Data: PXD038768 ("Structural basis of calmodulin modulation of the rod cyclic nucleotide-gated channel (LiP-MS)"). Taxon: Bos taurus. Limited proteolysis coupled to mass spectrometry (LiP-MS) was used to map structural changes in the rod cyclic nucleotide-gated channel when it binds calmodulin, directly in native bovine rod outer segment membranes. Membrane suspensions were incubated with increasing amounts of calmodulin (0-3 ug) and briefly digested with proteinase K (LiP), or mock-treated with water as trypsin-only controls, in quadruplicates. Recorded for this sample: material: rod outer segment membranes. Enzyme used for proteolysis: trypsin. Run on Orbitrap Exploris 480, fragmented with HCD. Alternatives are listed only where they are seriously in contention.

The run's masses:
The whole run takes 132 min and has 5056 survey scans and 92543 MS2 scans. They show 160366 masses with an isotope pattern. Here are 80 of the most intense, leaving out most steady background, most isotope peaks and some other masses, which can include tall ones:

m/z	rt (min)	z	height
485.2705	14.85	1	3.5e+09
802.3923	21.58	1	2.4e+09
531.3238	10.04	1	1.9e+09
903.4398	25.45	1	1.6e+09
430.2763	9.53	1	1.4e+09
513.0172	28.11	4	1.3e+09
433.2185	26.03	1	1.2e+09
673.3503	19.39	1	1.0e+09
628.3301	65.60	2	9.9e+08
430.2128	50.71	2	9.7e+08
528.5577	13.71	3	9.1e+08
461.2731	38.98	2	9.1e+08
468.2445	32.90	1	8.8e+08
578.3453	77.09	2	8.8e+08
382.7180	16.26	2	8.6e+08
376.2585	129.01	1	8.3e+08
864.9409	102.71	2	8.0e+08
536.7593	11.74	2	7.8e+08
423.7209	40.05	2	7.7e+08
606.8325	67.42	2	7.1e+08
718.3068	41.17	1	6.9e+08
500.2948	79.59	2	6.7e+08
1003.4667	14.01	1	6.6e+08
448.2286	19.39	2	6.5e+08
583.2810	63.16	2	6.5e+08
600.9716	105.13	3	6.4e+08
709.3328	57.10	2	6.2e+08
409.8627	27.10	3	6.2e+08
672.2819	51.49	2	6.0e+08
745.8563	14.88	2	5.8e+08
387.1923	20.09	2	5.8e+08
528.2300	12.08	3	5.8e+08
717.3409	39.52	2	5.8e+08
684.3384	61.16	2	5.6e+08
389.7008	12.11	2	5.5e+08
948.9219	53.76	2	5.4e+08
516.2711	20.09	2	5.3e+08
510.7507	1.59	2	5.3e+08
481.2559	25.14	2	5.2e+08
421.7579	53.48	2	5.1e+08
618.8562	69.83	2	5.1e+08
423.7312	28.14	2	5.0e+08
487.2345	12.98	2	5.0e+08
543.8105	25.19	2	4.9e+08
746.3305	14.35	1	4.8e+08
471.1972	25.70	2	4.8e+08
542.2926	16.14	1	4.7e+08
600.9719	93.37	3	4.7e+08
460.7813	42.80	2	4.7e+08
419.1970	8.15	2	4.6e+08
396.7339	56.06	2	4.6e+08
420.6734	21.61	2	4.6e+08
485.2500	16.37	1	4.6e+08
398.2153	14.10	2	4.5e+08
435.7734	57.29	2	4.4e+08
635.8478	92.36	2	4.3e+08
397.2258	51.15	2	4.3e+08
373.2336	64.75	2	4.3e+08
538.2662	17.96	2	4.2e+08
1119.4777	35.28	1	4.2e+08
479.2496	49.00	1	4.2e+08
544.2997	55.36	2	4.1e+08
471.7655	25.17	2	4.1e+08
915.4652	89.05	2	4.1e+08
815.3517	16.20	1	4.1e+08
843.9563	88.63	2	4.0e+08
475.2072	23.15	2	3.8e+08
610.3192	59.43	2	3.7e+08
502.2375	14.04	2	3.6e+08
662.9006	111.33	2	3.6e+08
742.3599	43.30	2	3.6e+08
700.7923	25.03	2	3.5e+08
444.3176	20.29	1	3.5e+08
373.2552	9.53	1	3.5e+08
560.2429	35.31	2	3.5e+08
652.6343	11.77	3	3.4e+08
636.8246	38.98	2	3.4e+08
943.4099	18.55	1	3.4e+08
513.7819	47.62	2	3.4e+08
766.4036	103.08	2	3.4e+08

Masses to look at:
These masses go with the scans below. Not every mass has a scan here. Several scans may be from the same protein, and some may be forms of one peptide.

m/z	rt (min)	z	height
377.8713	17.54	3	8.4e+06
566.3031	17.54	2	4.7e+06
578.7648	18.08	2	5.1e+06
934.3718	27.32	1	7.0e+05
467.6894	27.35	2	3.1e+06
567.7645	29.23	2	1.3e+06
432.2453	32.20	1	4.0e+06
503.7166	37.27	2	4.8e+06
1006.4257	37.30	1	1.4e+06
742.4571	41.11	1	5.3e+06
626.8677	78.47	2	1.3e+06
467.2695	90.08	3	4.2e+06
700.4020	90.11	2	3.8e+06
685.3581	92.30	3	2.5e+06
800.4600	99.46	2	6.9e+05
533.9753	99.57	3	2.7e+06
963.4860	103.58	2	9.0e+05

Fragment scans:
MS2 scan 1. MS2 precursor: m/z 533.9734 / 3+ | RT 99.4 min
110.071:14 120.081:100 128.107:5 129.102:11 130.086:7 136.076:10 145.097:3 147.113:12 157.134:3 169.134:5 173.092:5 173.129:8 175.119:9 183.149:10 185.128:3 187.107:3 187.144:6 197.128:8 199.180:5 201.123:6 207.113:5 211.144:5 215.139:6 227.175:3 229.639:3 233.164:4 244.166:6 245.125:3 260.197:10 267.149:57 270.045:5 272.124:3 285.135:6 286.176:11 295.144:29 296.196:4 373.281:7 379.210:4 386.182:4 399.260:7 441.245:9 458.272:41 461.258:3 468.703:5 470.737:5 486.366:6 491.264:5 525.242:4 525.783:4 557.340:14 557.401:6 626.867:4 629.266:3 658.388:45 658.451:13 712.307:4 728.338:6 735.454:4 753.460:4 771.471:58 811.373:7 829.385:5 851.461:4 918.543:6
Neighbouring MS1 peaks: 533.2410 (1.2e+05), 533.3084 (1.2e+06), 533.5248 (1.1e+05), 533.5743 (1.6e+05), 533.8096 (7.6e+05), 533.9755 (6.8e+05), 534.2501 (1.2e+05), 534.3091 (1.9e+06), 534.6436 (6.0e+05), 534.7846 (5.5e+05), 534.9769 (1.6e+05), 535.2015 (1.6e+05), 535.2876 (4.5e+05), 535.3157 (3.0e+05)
Rank 1: VTFHNETITAIILK (99%)
Source protein: Transmembrane protein 63B (TMEM63B, A0AAA9TDC3)
Annotated peaks:
110.07 immonium H
120.08 immonium F
129.10 y1-H2O
130.09 y1-NH3
147.11 y1
173.13 a2
187.14 y3 2+
201.12 b2
260.20 y2
286.18 internal ITA
373.28 y3
386.18 internal TFH
399.26 internal ITAI
486.37 y4
557.40 y5
626.87 y11 2+
658.45 y6
728.34 b6
811.37 b7-H2O
829.39 b7

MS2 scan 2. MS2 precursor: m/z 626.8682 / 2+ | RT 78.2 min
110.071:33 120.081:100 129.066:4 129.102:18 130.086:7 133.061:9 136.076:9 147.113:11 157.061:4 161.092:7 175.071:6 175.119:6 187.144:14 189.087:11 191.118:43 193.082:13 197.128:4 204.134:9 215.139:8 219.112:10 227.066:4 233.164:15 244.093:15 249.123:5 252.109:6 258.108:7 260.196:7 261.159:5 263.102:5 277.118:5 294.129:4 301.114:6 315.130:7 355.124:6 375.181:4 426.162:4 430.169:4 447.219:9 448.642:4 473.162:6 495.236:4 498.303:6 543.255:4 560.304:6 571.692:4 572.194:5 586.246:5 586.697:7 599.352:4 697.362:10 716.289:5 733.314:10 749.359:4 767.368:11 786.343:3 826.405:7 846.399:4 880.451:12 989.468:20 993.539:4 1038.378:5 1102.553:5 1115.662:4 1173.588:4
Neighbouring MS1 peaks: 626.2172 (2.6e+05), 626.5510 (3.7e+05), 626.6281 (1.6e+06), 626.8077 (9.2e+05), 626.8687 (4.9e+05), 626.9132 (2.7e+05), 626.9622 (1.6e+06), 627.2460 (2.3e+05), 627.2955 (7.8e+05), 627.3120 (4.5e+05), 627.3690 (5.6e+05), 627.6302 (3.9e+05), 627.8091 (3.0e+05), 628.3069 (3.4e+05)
Rank 1: HNETITAIILK (80%)
Source protein: Transmembrane protein 63B (TMEM63B, A0AAA9TDC3), if the peptide is right
Annotated peaks:
110.07 immonium H
129.10 y1-H2O
130.09 y1-NH3
147.11 y1
252.11 b2
260.20 y2
375.18 b7-H2O 2+
749.36 b7-H2O
767.37 b7
880.45 b8
993.54 b9
1115.66 y10

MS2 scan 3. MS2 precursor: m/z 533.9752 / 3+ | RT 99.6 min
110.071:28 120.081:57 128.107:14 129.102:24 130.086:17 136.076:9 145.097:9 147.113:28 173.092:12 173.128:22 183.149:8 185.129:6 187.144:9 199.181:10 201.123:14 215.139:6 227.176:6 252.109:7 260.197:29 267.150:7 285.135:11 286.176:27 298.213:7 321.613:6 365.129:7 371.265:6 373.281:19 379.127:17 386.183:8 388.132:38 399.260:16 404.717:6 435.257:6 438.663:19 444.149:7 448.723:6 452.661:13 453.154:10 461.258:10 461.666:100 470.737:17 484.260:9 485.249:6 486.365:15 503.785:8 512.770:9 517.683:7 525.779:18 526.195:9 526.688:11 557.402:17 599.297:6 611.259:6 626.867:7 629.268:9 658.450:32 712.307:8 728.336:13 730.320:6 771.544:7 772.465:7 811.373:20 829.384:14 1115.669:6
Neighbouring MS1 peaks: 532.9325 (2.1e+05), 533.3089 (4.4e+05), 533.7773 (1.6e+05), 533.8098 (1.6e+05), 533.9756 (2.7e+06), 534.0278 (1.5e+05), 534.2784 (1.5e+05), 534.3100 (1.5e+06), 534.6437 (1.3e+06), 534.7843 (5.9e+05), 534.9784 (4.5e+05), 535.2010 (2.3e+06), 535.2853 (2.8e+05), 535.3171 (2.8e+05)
Same precursor as scan 1 and at about the same time. Recurring here: that scan's y1, y2, y3, y3 2+, y4, y5, y6 and y11 2+.
Rank 1: VTFHNETITAIILK (99%)
Source protein: Transmembrane protein 63B (TMEM63B, A0AAA9TDC3)
Annotated peaks:
110.07 immonium H
120.08 immonium F
129.10 y1-H2O
130.09 y1-NH3
147.11 y1
173.13 a2
187.14 y3 2+
201.12 b2
260.20 y2
286.18 internal ITA
298.21 internal AII
373.28 y3
386.18 internal TFH
399.26 internal ITAI
485.25 b4
486.37 y4
557.40 y5
599.30 b5
626.87 y11 2+
658.45 y6
728.34 b6
811.37 b7-H2O
829.38 b7
1115.67 y10

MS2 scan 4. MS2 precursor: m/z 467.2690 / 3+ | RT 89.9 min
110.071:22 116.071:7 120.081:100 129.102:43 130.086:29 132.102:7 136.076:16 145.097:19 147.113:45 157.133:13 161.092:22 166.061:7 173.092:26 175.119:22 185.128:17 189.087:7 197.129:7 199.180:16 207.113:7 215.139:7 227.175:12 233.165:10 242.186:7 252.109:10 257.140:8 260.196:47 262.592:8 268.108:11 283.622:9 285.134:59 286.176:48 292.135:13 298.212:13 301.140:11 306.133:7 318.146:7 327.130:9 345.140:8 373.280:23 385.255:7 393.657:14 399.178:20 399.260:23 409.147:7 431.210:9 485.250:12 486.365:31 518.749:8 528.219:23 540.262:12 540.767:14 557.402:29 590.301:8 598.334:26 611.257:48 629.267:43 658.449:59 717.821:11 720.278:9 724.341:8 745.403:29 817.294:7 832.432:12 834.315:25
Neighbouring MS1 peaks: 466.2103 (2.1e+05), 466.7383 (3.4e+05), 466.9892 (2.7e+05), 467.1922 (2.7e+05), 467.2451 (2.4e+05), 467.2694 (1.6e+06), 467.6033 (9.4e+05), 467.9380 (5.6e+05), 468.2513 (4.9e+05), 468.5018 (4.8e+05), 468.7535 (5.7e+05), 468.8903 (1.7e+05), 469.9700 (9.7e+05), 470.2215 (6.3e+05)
Compared with scan 1, the neutral mass is about 200.11 Da lighter. Recurring here: scan 1's y1, y2, y3, y4, y5 and y6. Shifted by that mass: that scan's b6 to 528.22 (b4 here), b7 to 629.27 (b5 here).
Rank 1: FHNETITAIILK (99%)
Source protein: Transmembrane protein 63B (TMEM63B, A0AAA9TDC3)
Annotated peaks:
110.07 immonium H
120.08 immonium F
129.10 y1-H2O
130.09 y1-NH3
145.10 internal TA-CO
147.11 y1
157.13 internal AI-CO
173.09 internal TA
185.13 internal AI
197.13 internal TI-H2O
199.18 internal II-CO
215.14 internal TI
227.18 internal II
242.19 y2-H2O
252.11 internal HN
257.14 a2
260.20 y2
285.13 b2
286.18 internal ITA
298.21 internal AII
306.13 b5-H2O 2+
327.13 internal NET-H2O
345.14 internal NET
373.28 y3
399.18 b3
399.26 internal ITAI
486.37 y4
528.22 b4
557.40 y5
611.26 b5-H2O
629.27 b5
658.45 y6
724.34 b6-H2O

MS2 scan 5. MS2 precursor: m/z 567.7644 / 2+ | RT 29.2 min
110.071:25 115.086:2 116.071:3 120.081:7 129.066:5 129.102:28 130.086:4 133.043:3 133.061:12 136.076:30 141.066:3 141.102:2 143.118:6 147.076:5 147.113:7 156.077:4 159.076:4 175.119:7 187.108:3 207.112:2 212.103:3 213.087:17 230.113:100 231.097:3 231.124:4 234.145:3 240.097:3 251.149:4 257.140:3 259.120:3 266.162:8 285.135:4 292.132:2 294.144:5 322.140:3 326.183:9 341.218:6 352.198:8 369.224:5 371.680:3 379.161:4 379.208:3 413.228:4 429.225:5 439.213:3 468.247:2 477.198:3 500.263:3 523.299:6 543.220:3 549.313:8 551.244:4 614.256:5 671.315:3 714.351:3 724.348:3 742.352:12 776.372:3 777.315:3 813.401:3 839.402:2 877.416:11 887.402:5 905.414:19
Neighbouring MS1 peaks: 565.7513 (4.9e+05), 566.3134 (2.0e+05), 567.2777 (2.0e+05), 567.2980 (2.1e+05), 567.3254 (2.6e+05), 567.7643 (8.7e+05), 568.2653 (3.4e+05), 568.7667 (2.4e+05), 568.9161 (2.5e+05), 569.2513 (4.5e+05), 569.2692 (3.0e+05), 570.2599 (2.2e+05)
Rank 1: KHFEEAYPN (99%)
Source protein: Transmembrane protein 63B (TMEM63B, A0AAA9TDC3)
Annotated peaks:
110.07 immonium H
120.08 immonium F
133.06 y1
136.08 immonium Y
212.10 y2-H2O
213.09 y2-NH3
230.11 y2
257.14 internal HF-CO
266.16 b2
285.14 internal HF
371.68 b6 2+
413.23 b3
477.20 internal FEEA
543.22 internal HFEE
671.32 b5
714.35 a6
742.35 b6
877.42 a7
887.40 b7-H2O
905.41 b7

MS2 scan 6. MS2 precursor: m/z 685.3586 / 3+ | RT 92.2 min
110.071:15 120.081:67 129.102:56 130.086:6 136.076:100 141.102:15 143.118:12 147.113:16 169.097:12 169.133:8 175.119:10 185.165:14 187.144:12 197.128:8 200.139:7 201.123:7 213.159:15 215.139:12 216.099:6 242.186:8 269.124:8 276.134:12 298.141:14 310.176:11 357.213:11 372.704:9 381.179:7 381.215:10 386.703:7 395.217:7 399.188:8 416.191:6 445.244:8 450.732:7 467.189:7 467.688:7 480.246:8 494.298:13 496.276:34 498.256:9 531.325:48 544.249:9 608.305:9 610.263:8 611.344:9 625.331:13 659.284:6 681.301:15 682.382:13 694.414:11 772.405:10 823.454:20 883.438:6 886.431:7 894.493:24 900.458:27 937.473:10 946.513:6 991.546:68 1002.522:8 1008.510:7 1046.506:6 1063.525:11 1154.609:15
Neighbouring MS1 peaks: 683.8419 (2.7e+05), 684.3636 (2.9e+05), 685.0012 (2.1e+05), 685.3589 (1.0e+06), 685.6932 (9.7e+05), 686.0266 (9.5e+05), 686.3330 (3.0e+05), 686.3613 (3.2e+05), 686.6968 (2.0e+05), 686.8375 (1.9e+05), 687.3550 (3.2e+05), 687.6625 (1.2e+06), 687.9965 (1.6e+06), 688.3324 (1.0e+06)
Rank 1: LKDPGNFQYPAETVLAYK (99%)
Source protein: NAD(P)H dehydrogenase [quinone] 1 (NQO1, A0AAA9TJ11)
Annotated peaks:
120.08 immonium F
129.10 y1-H2O
130.09 y1-NH3
136.08 immonium Y
141.10 internal PA-CO
147.11 y1
169.10 internal PA
185.17 internal VL-CO
201.12 internal TV
213.16 internal VL
242.19 b2
269.12 internal PGN
276.13 internal FQ
298.14 internal PAE
310.18 y2
357.21 b3
381.22 y3
386.70 b7 2+
399.19 internal PAET
416.19 internal PGNF
450.73 b8 2+
494.30 y4
496.28 y9 2+
498.26 internal PAETV
544.25 internal PGNFQ
608.31 b6-NH3
611.34 internal PAETVL
625.33 b6
694.41 y6
772.41 b7
823.45 y7
883.44 b8-NH3
894.49 y8
900.46 b8
991.55 y9
1063.53 b9
1154.61 y10

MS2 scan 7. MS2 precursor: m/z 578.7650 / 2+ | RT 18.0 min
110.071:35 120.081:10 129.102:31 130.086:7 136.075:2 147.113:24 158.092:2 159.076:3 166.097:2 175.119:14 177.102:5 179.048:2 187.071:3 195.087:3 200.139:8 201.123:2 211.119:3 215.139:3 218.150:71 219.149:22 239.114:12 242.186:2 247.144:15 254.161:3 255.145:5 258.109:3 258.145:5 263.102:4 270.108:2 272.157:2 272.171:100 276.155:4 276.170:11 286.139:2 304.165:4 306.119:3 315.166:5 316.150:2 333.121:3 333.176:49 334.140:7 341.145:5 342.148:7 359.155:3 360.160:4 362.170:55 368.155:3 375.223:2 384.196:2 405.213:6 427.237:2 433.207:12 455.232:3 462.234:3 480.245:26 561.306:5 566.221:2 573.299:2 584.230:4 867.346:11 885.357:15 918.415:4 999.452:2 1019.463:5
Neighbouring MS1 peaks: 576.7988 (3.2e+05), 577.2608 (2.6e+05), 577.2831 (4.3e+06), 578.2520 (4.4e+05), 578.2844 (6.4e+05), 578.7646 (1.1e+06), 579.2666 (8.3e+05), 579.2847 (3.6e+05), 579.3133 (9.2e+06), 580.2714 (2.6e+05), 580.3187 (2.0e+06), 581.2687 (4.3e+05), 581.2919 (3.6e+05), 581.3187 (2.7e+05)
Rank 1: HTETDSVDPR (99%)
Source protein: Transmembrane protein 63B (TMEM63B, A0AAA9TDC3)
Annotated peaks:
110.07 immonium H
158.09 y1-NH3
175.12 y1
211.12 a2
239.11 b2
254.16 y2-H2O
255.15 y2-NH3
272.17 y2
368.16 b3
566.22 b5-H2O
573.30 y5
584.23 b5
867.35 b8-H2O
885.36 b8
918.42 y8
1019.46 y9

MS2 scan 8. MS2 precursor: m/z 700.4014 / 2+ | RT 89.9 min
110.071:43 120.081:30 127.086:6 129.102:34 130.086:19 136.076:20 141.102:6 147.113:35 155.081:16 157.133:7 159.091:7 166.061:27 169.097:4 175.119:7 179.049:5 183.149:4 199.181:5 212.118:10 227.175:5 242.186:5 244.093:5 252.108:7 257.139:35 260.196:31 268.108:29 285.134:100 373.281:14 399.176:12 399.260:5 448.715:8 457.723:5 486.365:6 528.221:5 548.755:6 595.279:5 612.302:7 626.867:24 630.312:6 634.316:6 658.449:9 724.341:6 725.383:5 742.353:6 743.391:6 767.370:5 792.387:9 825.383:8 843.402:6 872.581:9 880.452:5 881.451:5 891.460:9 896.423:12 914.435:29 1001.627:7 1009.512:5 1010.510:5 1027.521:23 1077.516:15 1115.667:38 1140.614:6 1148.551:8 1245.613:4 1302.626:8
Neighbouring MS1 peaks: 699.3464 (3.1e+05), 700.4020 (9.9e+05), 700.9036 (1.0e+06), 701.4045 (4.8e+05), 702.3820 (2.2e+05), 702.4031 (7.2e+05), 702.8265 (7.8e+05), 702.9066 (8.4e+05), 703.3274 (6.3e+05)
The same neutral mass as scan 4, at another charge and at about the same time. Shared peaks include scan 4's b2, b3, b4, y1, y2, y3, y4 and y6.
Rank 1: FHNETITAIILK (99%)
Source protein: Transmembrane protein 63B (TMEM63B, A0AAA9TDC3)
Annotated peaks:
110.07 immonium H
120.08 immonium F
129.10 y1-H2O
130.09 y1-NH3
147.11 y1
199.18 internal II-CO
227.18 internal II
242.19 y2-H2O
244.09 internal NE
252.11 internal HN
257.14 a2
260.20 y2
285.13 b2
373.28 y3
399.18 b3
399.26 internal ITAI
448.72 b8-H2O 2+
457.72 b8 2+
486.37 y4
528.22 b4
626.87 y11 2+
658.45 y6
724.34 b6-H2O
742.35 b6
825.38 b7-H2O
843.40 b7
872.58 y8
896.42 b8-H2O
914.44 b8
1001.63 y9
1009.51 b9-H2O
1010.51 b9-H2O isotope
1027.52 b9
1115.67 y10
1140.61 b10

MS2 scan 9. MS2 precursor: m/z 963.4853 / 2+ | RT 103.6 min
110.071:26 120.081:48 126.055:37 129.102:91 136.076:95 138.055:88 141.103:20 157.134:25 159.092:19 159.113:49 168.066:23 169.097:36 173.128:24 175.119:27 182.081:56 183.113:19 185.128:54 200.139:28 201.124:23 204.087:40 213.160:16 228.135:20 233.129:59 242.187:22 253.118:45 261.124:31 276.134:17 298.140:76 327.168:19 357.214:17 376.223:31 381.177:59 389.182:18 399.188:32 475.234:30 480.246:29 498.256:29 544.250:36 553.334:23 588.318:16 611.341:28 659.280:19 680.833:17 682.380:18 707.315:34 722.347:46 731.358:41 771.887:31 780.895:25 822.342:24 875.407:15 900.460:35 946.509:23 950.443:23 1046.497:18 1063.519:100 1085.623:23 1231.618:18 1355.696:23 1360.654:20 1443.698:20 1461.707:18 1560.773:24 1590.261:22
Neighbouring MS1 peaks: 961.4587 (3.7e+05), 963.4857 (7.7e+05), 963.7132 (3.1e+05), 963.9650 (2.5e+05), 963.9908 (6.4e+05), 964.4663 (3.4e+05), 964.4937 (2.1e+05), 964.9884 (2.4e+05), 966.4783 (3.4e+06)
Compared with scan 6, this peptide measures about 128.10 Da lighter. Shared peaks include scan 6's b2, b3, b8 and b9. Shifted by that mass: scan 6's y2 to 182.08 (y1 here), y3 to 253.12 (y2 here).
Rank 1: LKDPGNFQYPAETVLAY (99%)
Source protein: NAD(P)H dehydrogenase [quinone] 1 (NQO1, A0AAA9TJ11)
Annotated peaks:
120.08 immonium F
136.08 immonium Y
182.08 y1
242.19 b2
253.12 y2
298.14 internal PAE
357.21 b3
389.18 internal QYP
399.19 internal PAET
498.26 internal PAETV
544.25 internal PGNFQ
611.34 internal PAETVL
680.83 b12 2+
707.32 internal PGNFQY
722.35 b13-H2O 2+
731.36 b13 2+
771.89 b14-H2O 2+
780.90 b14 2+
900.46 b8
1046.50 b9-NH3
1063.52 b9
1231.62 b11
1360.65 b12
1443.70 b13-H2O
1461.71 b13
1560.77 b14

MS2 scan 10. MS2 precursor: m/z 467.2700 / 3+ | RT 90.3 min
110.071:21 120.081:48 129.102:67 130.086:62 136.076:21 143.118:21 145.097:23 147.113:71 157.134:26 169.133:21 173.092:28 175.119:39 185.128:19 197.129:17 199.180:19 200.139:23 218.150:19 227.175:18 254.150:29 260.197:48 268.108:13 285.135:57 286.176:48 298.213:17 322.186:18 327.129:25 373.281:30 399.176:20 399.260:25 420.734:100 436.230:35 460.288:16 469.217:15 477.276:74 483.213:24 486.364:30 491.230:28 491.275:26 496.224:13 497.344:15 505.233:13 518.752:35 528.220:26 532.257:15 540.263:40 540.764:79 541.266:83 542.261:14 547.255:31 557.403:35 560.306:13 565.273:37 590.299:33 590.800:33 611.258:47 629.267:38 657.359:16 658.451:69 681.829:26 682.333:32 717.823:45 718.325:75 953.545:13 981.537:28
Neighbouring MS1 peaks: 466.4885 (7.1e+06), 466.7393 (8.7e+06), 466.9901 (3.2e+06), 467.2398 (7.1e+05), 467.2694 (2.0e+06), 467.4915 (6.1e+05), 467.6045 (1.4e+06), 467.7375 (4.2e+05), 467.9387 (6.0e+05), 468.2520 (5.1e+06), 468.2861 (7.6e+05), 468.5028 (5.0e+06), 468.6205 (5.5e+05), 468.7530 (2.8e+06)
The same neutral mass as scan 8, at another charge and at about the same time. Shared peaks include that scan's b2, b3, b4, y1, y2, y3, y4 and y6.
Rank 1: FHNETITAIILK (99%)
Source protein: Transmembrane protein 63B (TMEM63B, A0AAA9TDC3)
Annotated peaks:
110.07 immonium H
120.08 immonium F
129.10 y1-H2O
130.09 y1-NH3
147.11 y1
260.20 y2
285.14 b2
286.18 internal ITA
298.21 internal AII
373.28 y3
399.18 b3
399.26 internal ITAI
486.36 y4
528.22 b4
557.40 y5
611.26 b5-H2O
629.27 b5
658.45 y6

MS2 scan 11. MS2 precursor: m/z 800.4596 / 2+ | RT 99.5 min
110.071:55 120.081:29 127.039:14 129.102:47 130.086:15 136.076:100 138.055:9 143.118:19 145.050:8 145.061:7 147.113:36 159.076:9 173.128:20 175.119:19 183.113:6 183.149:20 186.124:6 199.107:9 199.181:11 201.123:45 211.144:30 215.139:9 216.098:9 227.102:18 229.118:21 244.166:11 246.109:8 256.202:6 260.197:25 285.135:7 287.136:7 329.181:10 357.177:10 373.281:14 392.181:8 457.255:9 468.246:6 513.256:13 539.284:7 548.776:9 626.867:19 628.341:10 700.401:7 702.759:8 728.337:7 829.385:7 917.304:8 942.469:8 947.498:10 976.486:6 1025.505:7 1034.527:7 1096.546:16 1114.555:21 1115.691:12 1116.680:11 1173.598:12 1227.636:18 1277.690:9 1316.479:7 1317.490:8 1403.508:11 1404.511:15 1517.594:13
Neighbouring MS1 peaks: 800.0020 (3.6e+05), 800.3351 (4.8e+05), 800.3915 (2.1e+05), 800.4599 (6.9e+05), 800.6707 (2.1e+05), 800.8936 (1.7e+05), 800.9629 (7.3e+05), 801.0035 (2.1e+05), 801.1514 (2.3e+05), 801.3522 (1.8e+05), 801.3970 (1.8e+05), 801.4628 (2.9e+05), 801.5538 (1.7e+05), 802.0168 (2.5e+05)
Same neutral mass as scan 3, at another charge and at about the same time. The peaks in common include scan 3's b2, b6, b7, y1, y2, y3 and y11 2+.
Rank 1: VTFHNETITAIILK (99%)
Source protein: Transmembrane protein 63B (TMEM63B, A0AAA9TDC3)
Annotated peaks:
110.07 immonium H
120.08 immonium F
129.10 y1-H2O
130.09 y1-NH3
147.11 y1
173.13 a2
183.11 b2-H2O
201.12 b2
260.20 y2
373.28 y3
513.26 b9-H2O 2+
548.78 b10-H2O 2+
626.87 y11 2+
700.40 y12 2+
728.34 b6
829.39 b7
942.47 b8
1025.51 b9-H2O
1096.55 b10-H2O
1114.56 b10
1227.64 b11

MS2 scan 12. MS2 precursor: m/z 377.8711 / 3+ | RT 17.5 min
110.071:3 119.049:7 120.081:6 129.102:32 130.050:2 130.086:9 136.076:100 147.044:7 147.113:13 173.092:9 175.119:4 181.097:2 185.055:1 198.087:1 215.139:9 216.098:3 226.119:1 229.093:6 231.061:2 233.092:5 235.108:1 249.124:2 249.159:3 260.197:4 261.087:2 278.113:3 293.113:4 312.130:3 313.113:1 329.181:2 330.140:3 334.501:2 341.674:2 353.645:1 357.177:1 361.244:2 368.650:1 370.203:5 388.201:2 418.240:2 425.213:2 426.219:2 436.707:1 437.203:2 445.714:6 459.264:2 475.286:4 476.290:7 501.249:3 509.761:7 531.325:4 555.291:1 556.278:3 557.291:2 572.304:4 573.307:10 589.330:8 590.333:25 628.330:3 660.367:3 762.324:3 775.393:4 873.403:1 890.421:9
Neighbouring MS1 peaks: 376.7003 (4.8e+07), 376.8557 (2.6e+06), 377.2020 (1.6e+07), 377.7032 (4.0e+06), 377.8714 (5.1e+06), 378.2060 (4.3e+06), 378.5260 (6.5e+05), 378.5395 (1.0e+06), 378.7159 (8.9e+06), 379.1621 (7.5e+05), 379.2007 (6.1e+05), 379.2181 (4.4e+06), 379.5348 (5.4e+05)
Rank 1: IKDDEIRDK (99%)
Source protein: Transmembrane protein 63B (TMEM63B, A0AAA9TDC3)
Annotated peaks:
129.10 y1-H2O
130.09 y1-NH3
147.11 y1
388.20 y6 2+
418.24 y3
436.71 y7-H2O 2+
437.20 y7-NH3 2+
445.71 y7 2+
501.25 y8-NH3 2+
509.76 y8 2+
531.33 y4
660.37 y5
775.39 y6
890.42 y7

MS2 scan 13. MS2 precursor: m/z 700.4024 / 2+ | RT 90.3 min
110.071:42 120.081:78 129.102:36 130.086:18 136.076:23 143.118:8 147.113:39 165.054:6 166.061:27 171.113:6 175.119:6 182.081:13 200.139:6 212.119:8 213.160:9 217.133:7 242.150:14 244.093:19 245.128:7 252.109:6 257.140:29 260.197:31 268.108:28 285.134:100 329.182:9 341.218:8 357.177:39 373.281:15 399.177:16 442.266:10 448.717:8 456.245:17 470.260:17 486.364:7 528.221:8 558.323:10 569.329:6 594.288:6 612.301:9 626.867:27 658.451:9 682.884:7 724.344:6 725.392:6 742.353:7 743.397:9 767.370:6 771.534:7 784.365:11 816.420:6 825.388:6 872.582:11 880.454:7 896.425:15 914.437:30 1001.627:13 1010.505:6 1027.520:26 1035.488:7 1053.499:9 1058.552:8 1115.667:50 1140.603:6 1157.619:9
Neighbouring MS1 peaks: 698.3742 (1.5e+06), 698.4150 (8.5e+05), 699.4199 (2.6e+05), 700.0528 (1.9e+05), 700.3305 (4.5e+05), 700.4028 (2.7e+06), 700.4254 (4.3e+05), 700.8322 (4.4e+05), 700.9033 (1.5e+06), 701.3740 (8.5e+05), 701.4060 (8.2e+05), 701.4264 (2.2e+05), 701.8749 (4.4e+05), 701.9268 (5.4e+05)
Same precursor as scan 8 and at about the same time. Shared peaks include that scan's y2, y3, y4, y6, y8, y9, y10 and y11 2+.
Rank 1: FHNETITAIILK (99%)
Source protein: Transmembrane protein 63B (TMEM63B, A0AAA9TDC3)
Annotated peaks:
110.07 immonium H
120.08 immonium F
129.10 y1-H2O
130.09 y1-NH3
147.11 y1
244.09 internal NE
252.11 internal HN
257.14 a2
260.20 y2
285.13 b2
373.28 y3
399.18 b3
448.72 b8-H2O 2+
486.36 y4
528.22 b4
626.87 y11 2+
658.45 y6
724.34 b6-H2O
742.35 b6
771.53 y7
825.39 b7-H2O
872.58 y8
896.43 b8-H2O
914.44 b8
1001.63 y9
1027.52 b9
1115.67 y10
1140.60 b10

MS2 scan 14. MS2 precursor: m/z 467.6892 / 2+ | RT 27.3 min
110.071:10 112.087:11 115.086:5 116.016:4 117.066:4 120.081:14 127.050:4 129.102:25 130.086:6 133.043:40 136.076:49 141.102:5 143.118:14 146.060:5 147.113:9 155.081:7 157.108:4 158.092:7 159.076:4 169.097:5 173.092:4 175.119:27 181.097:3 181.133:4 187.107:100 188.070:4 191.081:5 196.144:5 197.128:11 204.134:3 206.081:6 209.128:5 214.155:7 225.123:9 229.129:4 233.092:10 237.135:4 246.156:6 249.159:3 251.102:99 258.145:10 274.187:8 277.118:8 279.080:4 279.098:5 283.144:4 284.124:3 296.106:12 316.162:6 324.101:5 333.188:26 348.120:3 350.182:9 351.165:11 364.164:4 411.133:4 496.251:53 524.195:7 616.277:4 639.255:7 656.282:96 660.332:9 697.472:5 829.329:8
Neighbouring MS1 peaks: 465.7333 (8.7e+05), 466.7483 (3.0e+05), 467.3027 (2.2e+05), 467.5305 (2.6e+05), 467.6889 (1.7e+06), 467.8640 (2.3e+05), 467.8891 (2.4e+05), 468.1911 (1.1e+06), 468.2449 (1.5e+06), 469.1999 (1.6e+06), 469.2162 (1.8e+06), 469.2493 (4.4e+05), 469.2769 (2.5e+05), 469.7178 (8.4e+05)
Rank 1: DYC[+57.0215]YSAR (98%)
Source protein: Transmembrane protein 63B (TMEM63B, A0AAA9TDC3)
Annotated peaks:
112.09 immonium R-NH3
133.04 immonium C(cam)
136.08 immonium Y
157.11 y1-H2O
158.09 y1-NH3
159.08 internal SA
175.12 y1
229.13 y2-NH3
246.16 y2
251.10 a2
279.10 b2
296.11 internal YC[+57.0215]-CO
316.16 y3-NH3
324.10 internal YC[+57.0215]
333.19 y3
411.13 a3
496.25 y4
639.26 y5-NH3
656.28 y5

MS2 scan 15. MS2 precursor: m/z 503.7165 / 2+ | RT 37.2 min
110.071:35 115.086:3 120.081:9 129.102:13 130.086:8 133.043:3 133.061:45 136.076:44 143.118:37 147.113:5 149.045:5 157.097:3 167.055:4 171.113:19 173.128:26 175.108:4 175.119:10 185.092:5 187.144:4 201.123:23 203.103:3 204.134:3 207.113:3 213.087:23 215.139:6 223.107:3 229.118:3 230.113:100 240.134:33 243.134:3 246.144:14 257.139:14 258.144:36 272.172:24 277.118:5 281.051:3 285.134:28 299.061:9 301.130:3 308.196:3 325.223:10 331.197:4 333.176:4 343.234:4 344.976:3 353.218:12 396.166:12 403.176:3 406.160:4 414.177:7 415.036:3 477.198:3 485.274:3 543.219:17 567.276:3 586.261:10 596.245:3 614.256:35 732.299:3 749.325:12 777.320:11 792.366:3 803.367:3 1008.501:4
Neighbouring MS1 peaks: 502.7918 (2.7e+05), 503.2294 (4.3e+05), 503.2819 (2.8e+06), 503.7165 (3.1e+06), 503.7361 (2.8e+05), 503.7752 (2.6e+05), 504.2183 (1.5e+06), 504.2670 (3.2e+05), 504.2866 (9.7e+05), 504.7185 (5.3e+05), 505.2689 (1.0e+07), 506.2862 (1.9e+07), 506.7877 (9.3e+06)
Relative to scan 5, the neutral mass is about 128.10 Da lighter. Recurring here: that scan's y1 and y2. Moved by the same mass: scan 5's b3 to 285.13 (b2 here), b5 to 543.22 (b4 here), b6 to 614.26 (b5 here), b7 to 777.32 (b6 here).
Rank 1: HFEEAYPN (99%)
Source protein: Transmembrane protein 63B (TMEM63B, A0AAA9TDC3)
Annotated peaks:
110.07 immonium H
120.08 immonium F
133.06 y1
136.08 immonium Y
213.09 y2-NH3
230.11 y2
257.14 a2
277.12 internal FE
285.13 b2
396.17 b3-H2O
406.16 internal FEE
414.18 b3
477.20 internal FEEA
543.22 b4
586.26 a5
596.25 b5-H2O
614.26 b5
749.33 a6
777.32 b6

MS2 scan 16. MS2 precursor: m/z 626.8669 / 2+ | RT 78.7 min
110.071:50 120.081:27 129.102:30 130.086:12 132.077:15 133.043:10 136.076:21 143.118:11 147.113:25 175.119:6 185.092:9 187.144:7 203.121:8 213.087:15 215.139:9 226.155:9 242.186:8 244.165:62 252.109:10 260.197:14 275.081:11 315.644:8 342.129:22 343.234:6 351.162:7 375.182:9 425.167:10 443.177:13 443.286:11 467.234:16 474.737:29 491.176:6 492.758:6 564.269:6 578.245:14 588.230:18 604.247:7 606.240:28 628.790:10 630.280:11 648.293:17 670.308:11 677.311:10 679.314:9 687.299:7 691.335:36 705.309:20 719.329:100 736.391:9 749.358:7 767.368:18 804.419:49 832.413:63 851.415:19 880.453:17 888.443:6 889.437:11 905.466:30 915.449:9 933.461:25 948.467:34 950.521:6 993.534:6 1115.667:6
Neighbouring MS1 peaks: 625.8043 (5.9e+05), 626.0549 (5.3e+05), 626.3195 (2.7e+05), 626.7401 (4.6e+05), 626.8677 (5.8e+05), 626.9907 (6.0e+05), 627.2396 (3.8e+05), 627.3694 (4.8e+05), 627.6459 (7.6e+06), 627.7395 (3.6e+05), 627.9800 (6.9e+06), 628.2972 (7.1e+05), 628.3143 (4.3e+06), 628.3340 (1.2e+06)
Compared with scan 4, the neutral mass is about 147.07 Da lighter. The peaks in common include scan 4's y1 and y2. Shifted by that mass: scan 4's b3 to 252.11 (b2 here).
Rank 1: HNETITAIILK (90%)
Source protein: Transmembrane protein 63B (TMEM63B, A0AAA9TDC3)
Annotated peaks:
110.07 immonium H
129.10 y1-H2O
130.09 y1-NH3
147.11 y1
242.19 y2-H2O
252.11 b2
260.20 y2
375.18 b7-H2O 2+
749.36 b7-H2O
767.37 b7
880.45 b8
993.53 b9
1115.67 y10

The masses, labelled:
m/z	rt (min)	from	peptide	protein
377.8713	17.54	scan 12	IKDDEIRDK	TMEM63B
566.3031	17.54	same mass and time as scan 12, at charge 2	IKDDEIRDK	TMEM63B
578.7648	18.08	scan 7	HTETDSVDPR	TMEM63B
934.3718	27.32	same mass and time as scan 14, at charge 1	DYC[+57.0215]YSAR	TMEM63B
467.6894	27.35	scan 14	DYC[+57.0215]YSAR	TMEM63B
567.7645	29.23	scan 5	KHFEEAYPN	TMEM63B
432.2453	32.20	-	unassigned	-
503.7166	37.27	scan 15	HFEEAYPN	TMEM63B
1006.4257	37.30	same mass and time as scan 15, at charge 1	HFEEAYPN	TMEM63B
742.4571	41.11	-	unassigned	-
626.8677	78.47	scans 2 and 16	HNETITAIILK	TMEM63B
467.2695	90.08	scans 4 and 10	FHNETITAIILK	TMEM63B
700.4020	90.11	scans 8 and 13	FHNETITAIILK	TMEM63B
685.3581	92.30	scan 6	LKDPGNFQYPAETVLAYK	NQO1
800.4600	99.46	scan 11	VTFHNETITAIILK	TMEM63B
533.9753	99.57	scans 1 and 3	VTFHNETITAIILK	TMEM63B
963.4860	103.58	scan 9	LKDPGNFQYPAETVLAY	NQO1

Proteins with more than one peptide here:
- Scans 1, 3, 4, 5, 7, 8, 10, 11, 12, 13, 14, 15 and 16: 8 peptides of Transmembrane protein 63B (TMEM63B, A0AAA9TDC3). These scans cover residues 21-27, 122-130, 245-253, 351-364 and 732-741 of its 852 residues. Scan 2 may belong here too.
- Scans 6 and 9: 2 peptides of NAD(P)H dehydrogenase [quinone] 1 (NQO1, A0AAA9TJ11). These scans cover residues 95-112 of its 309 residues.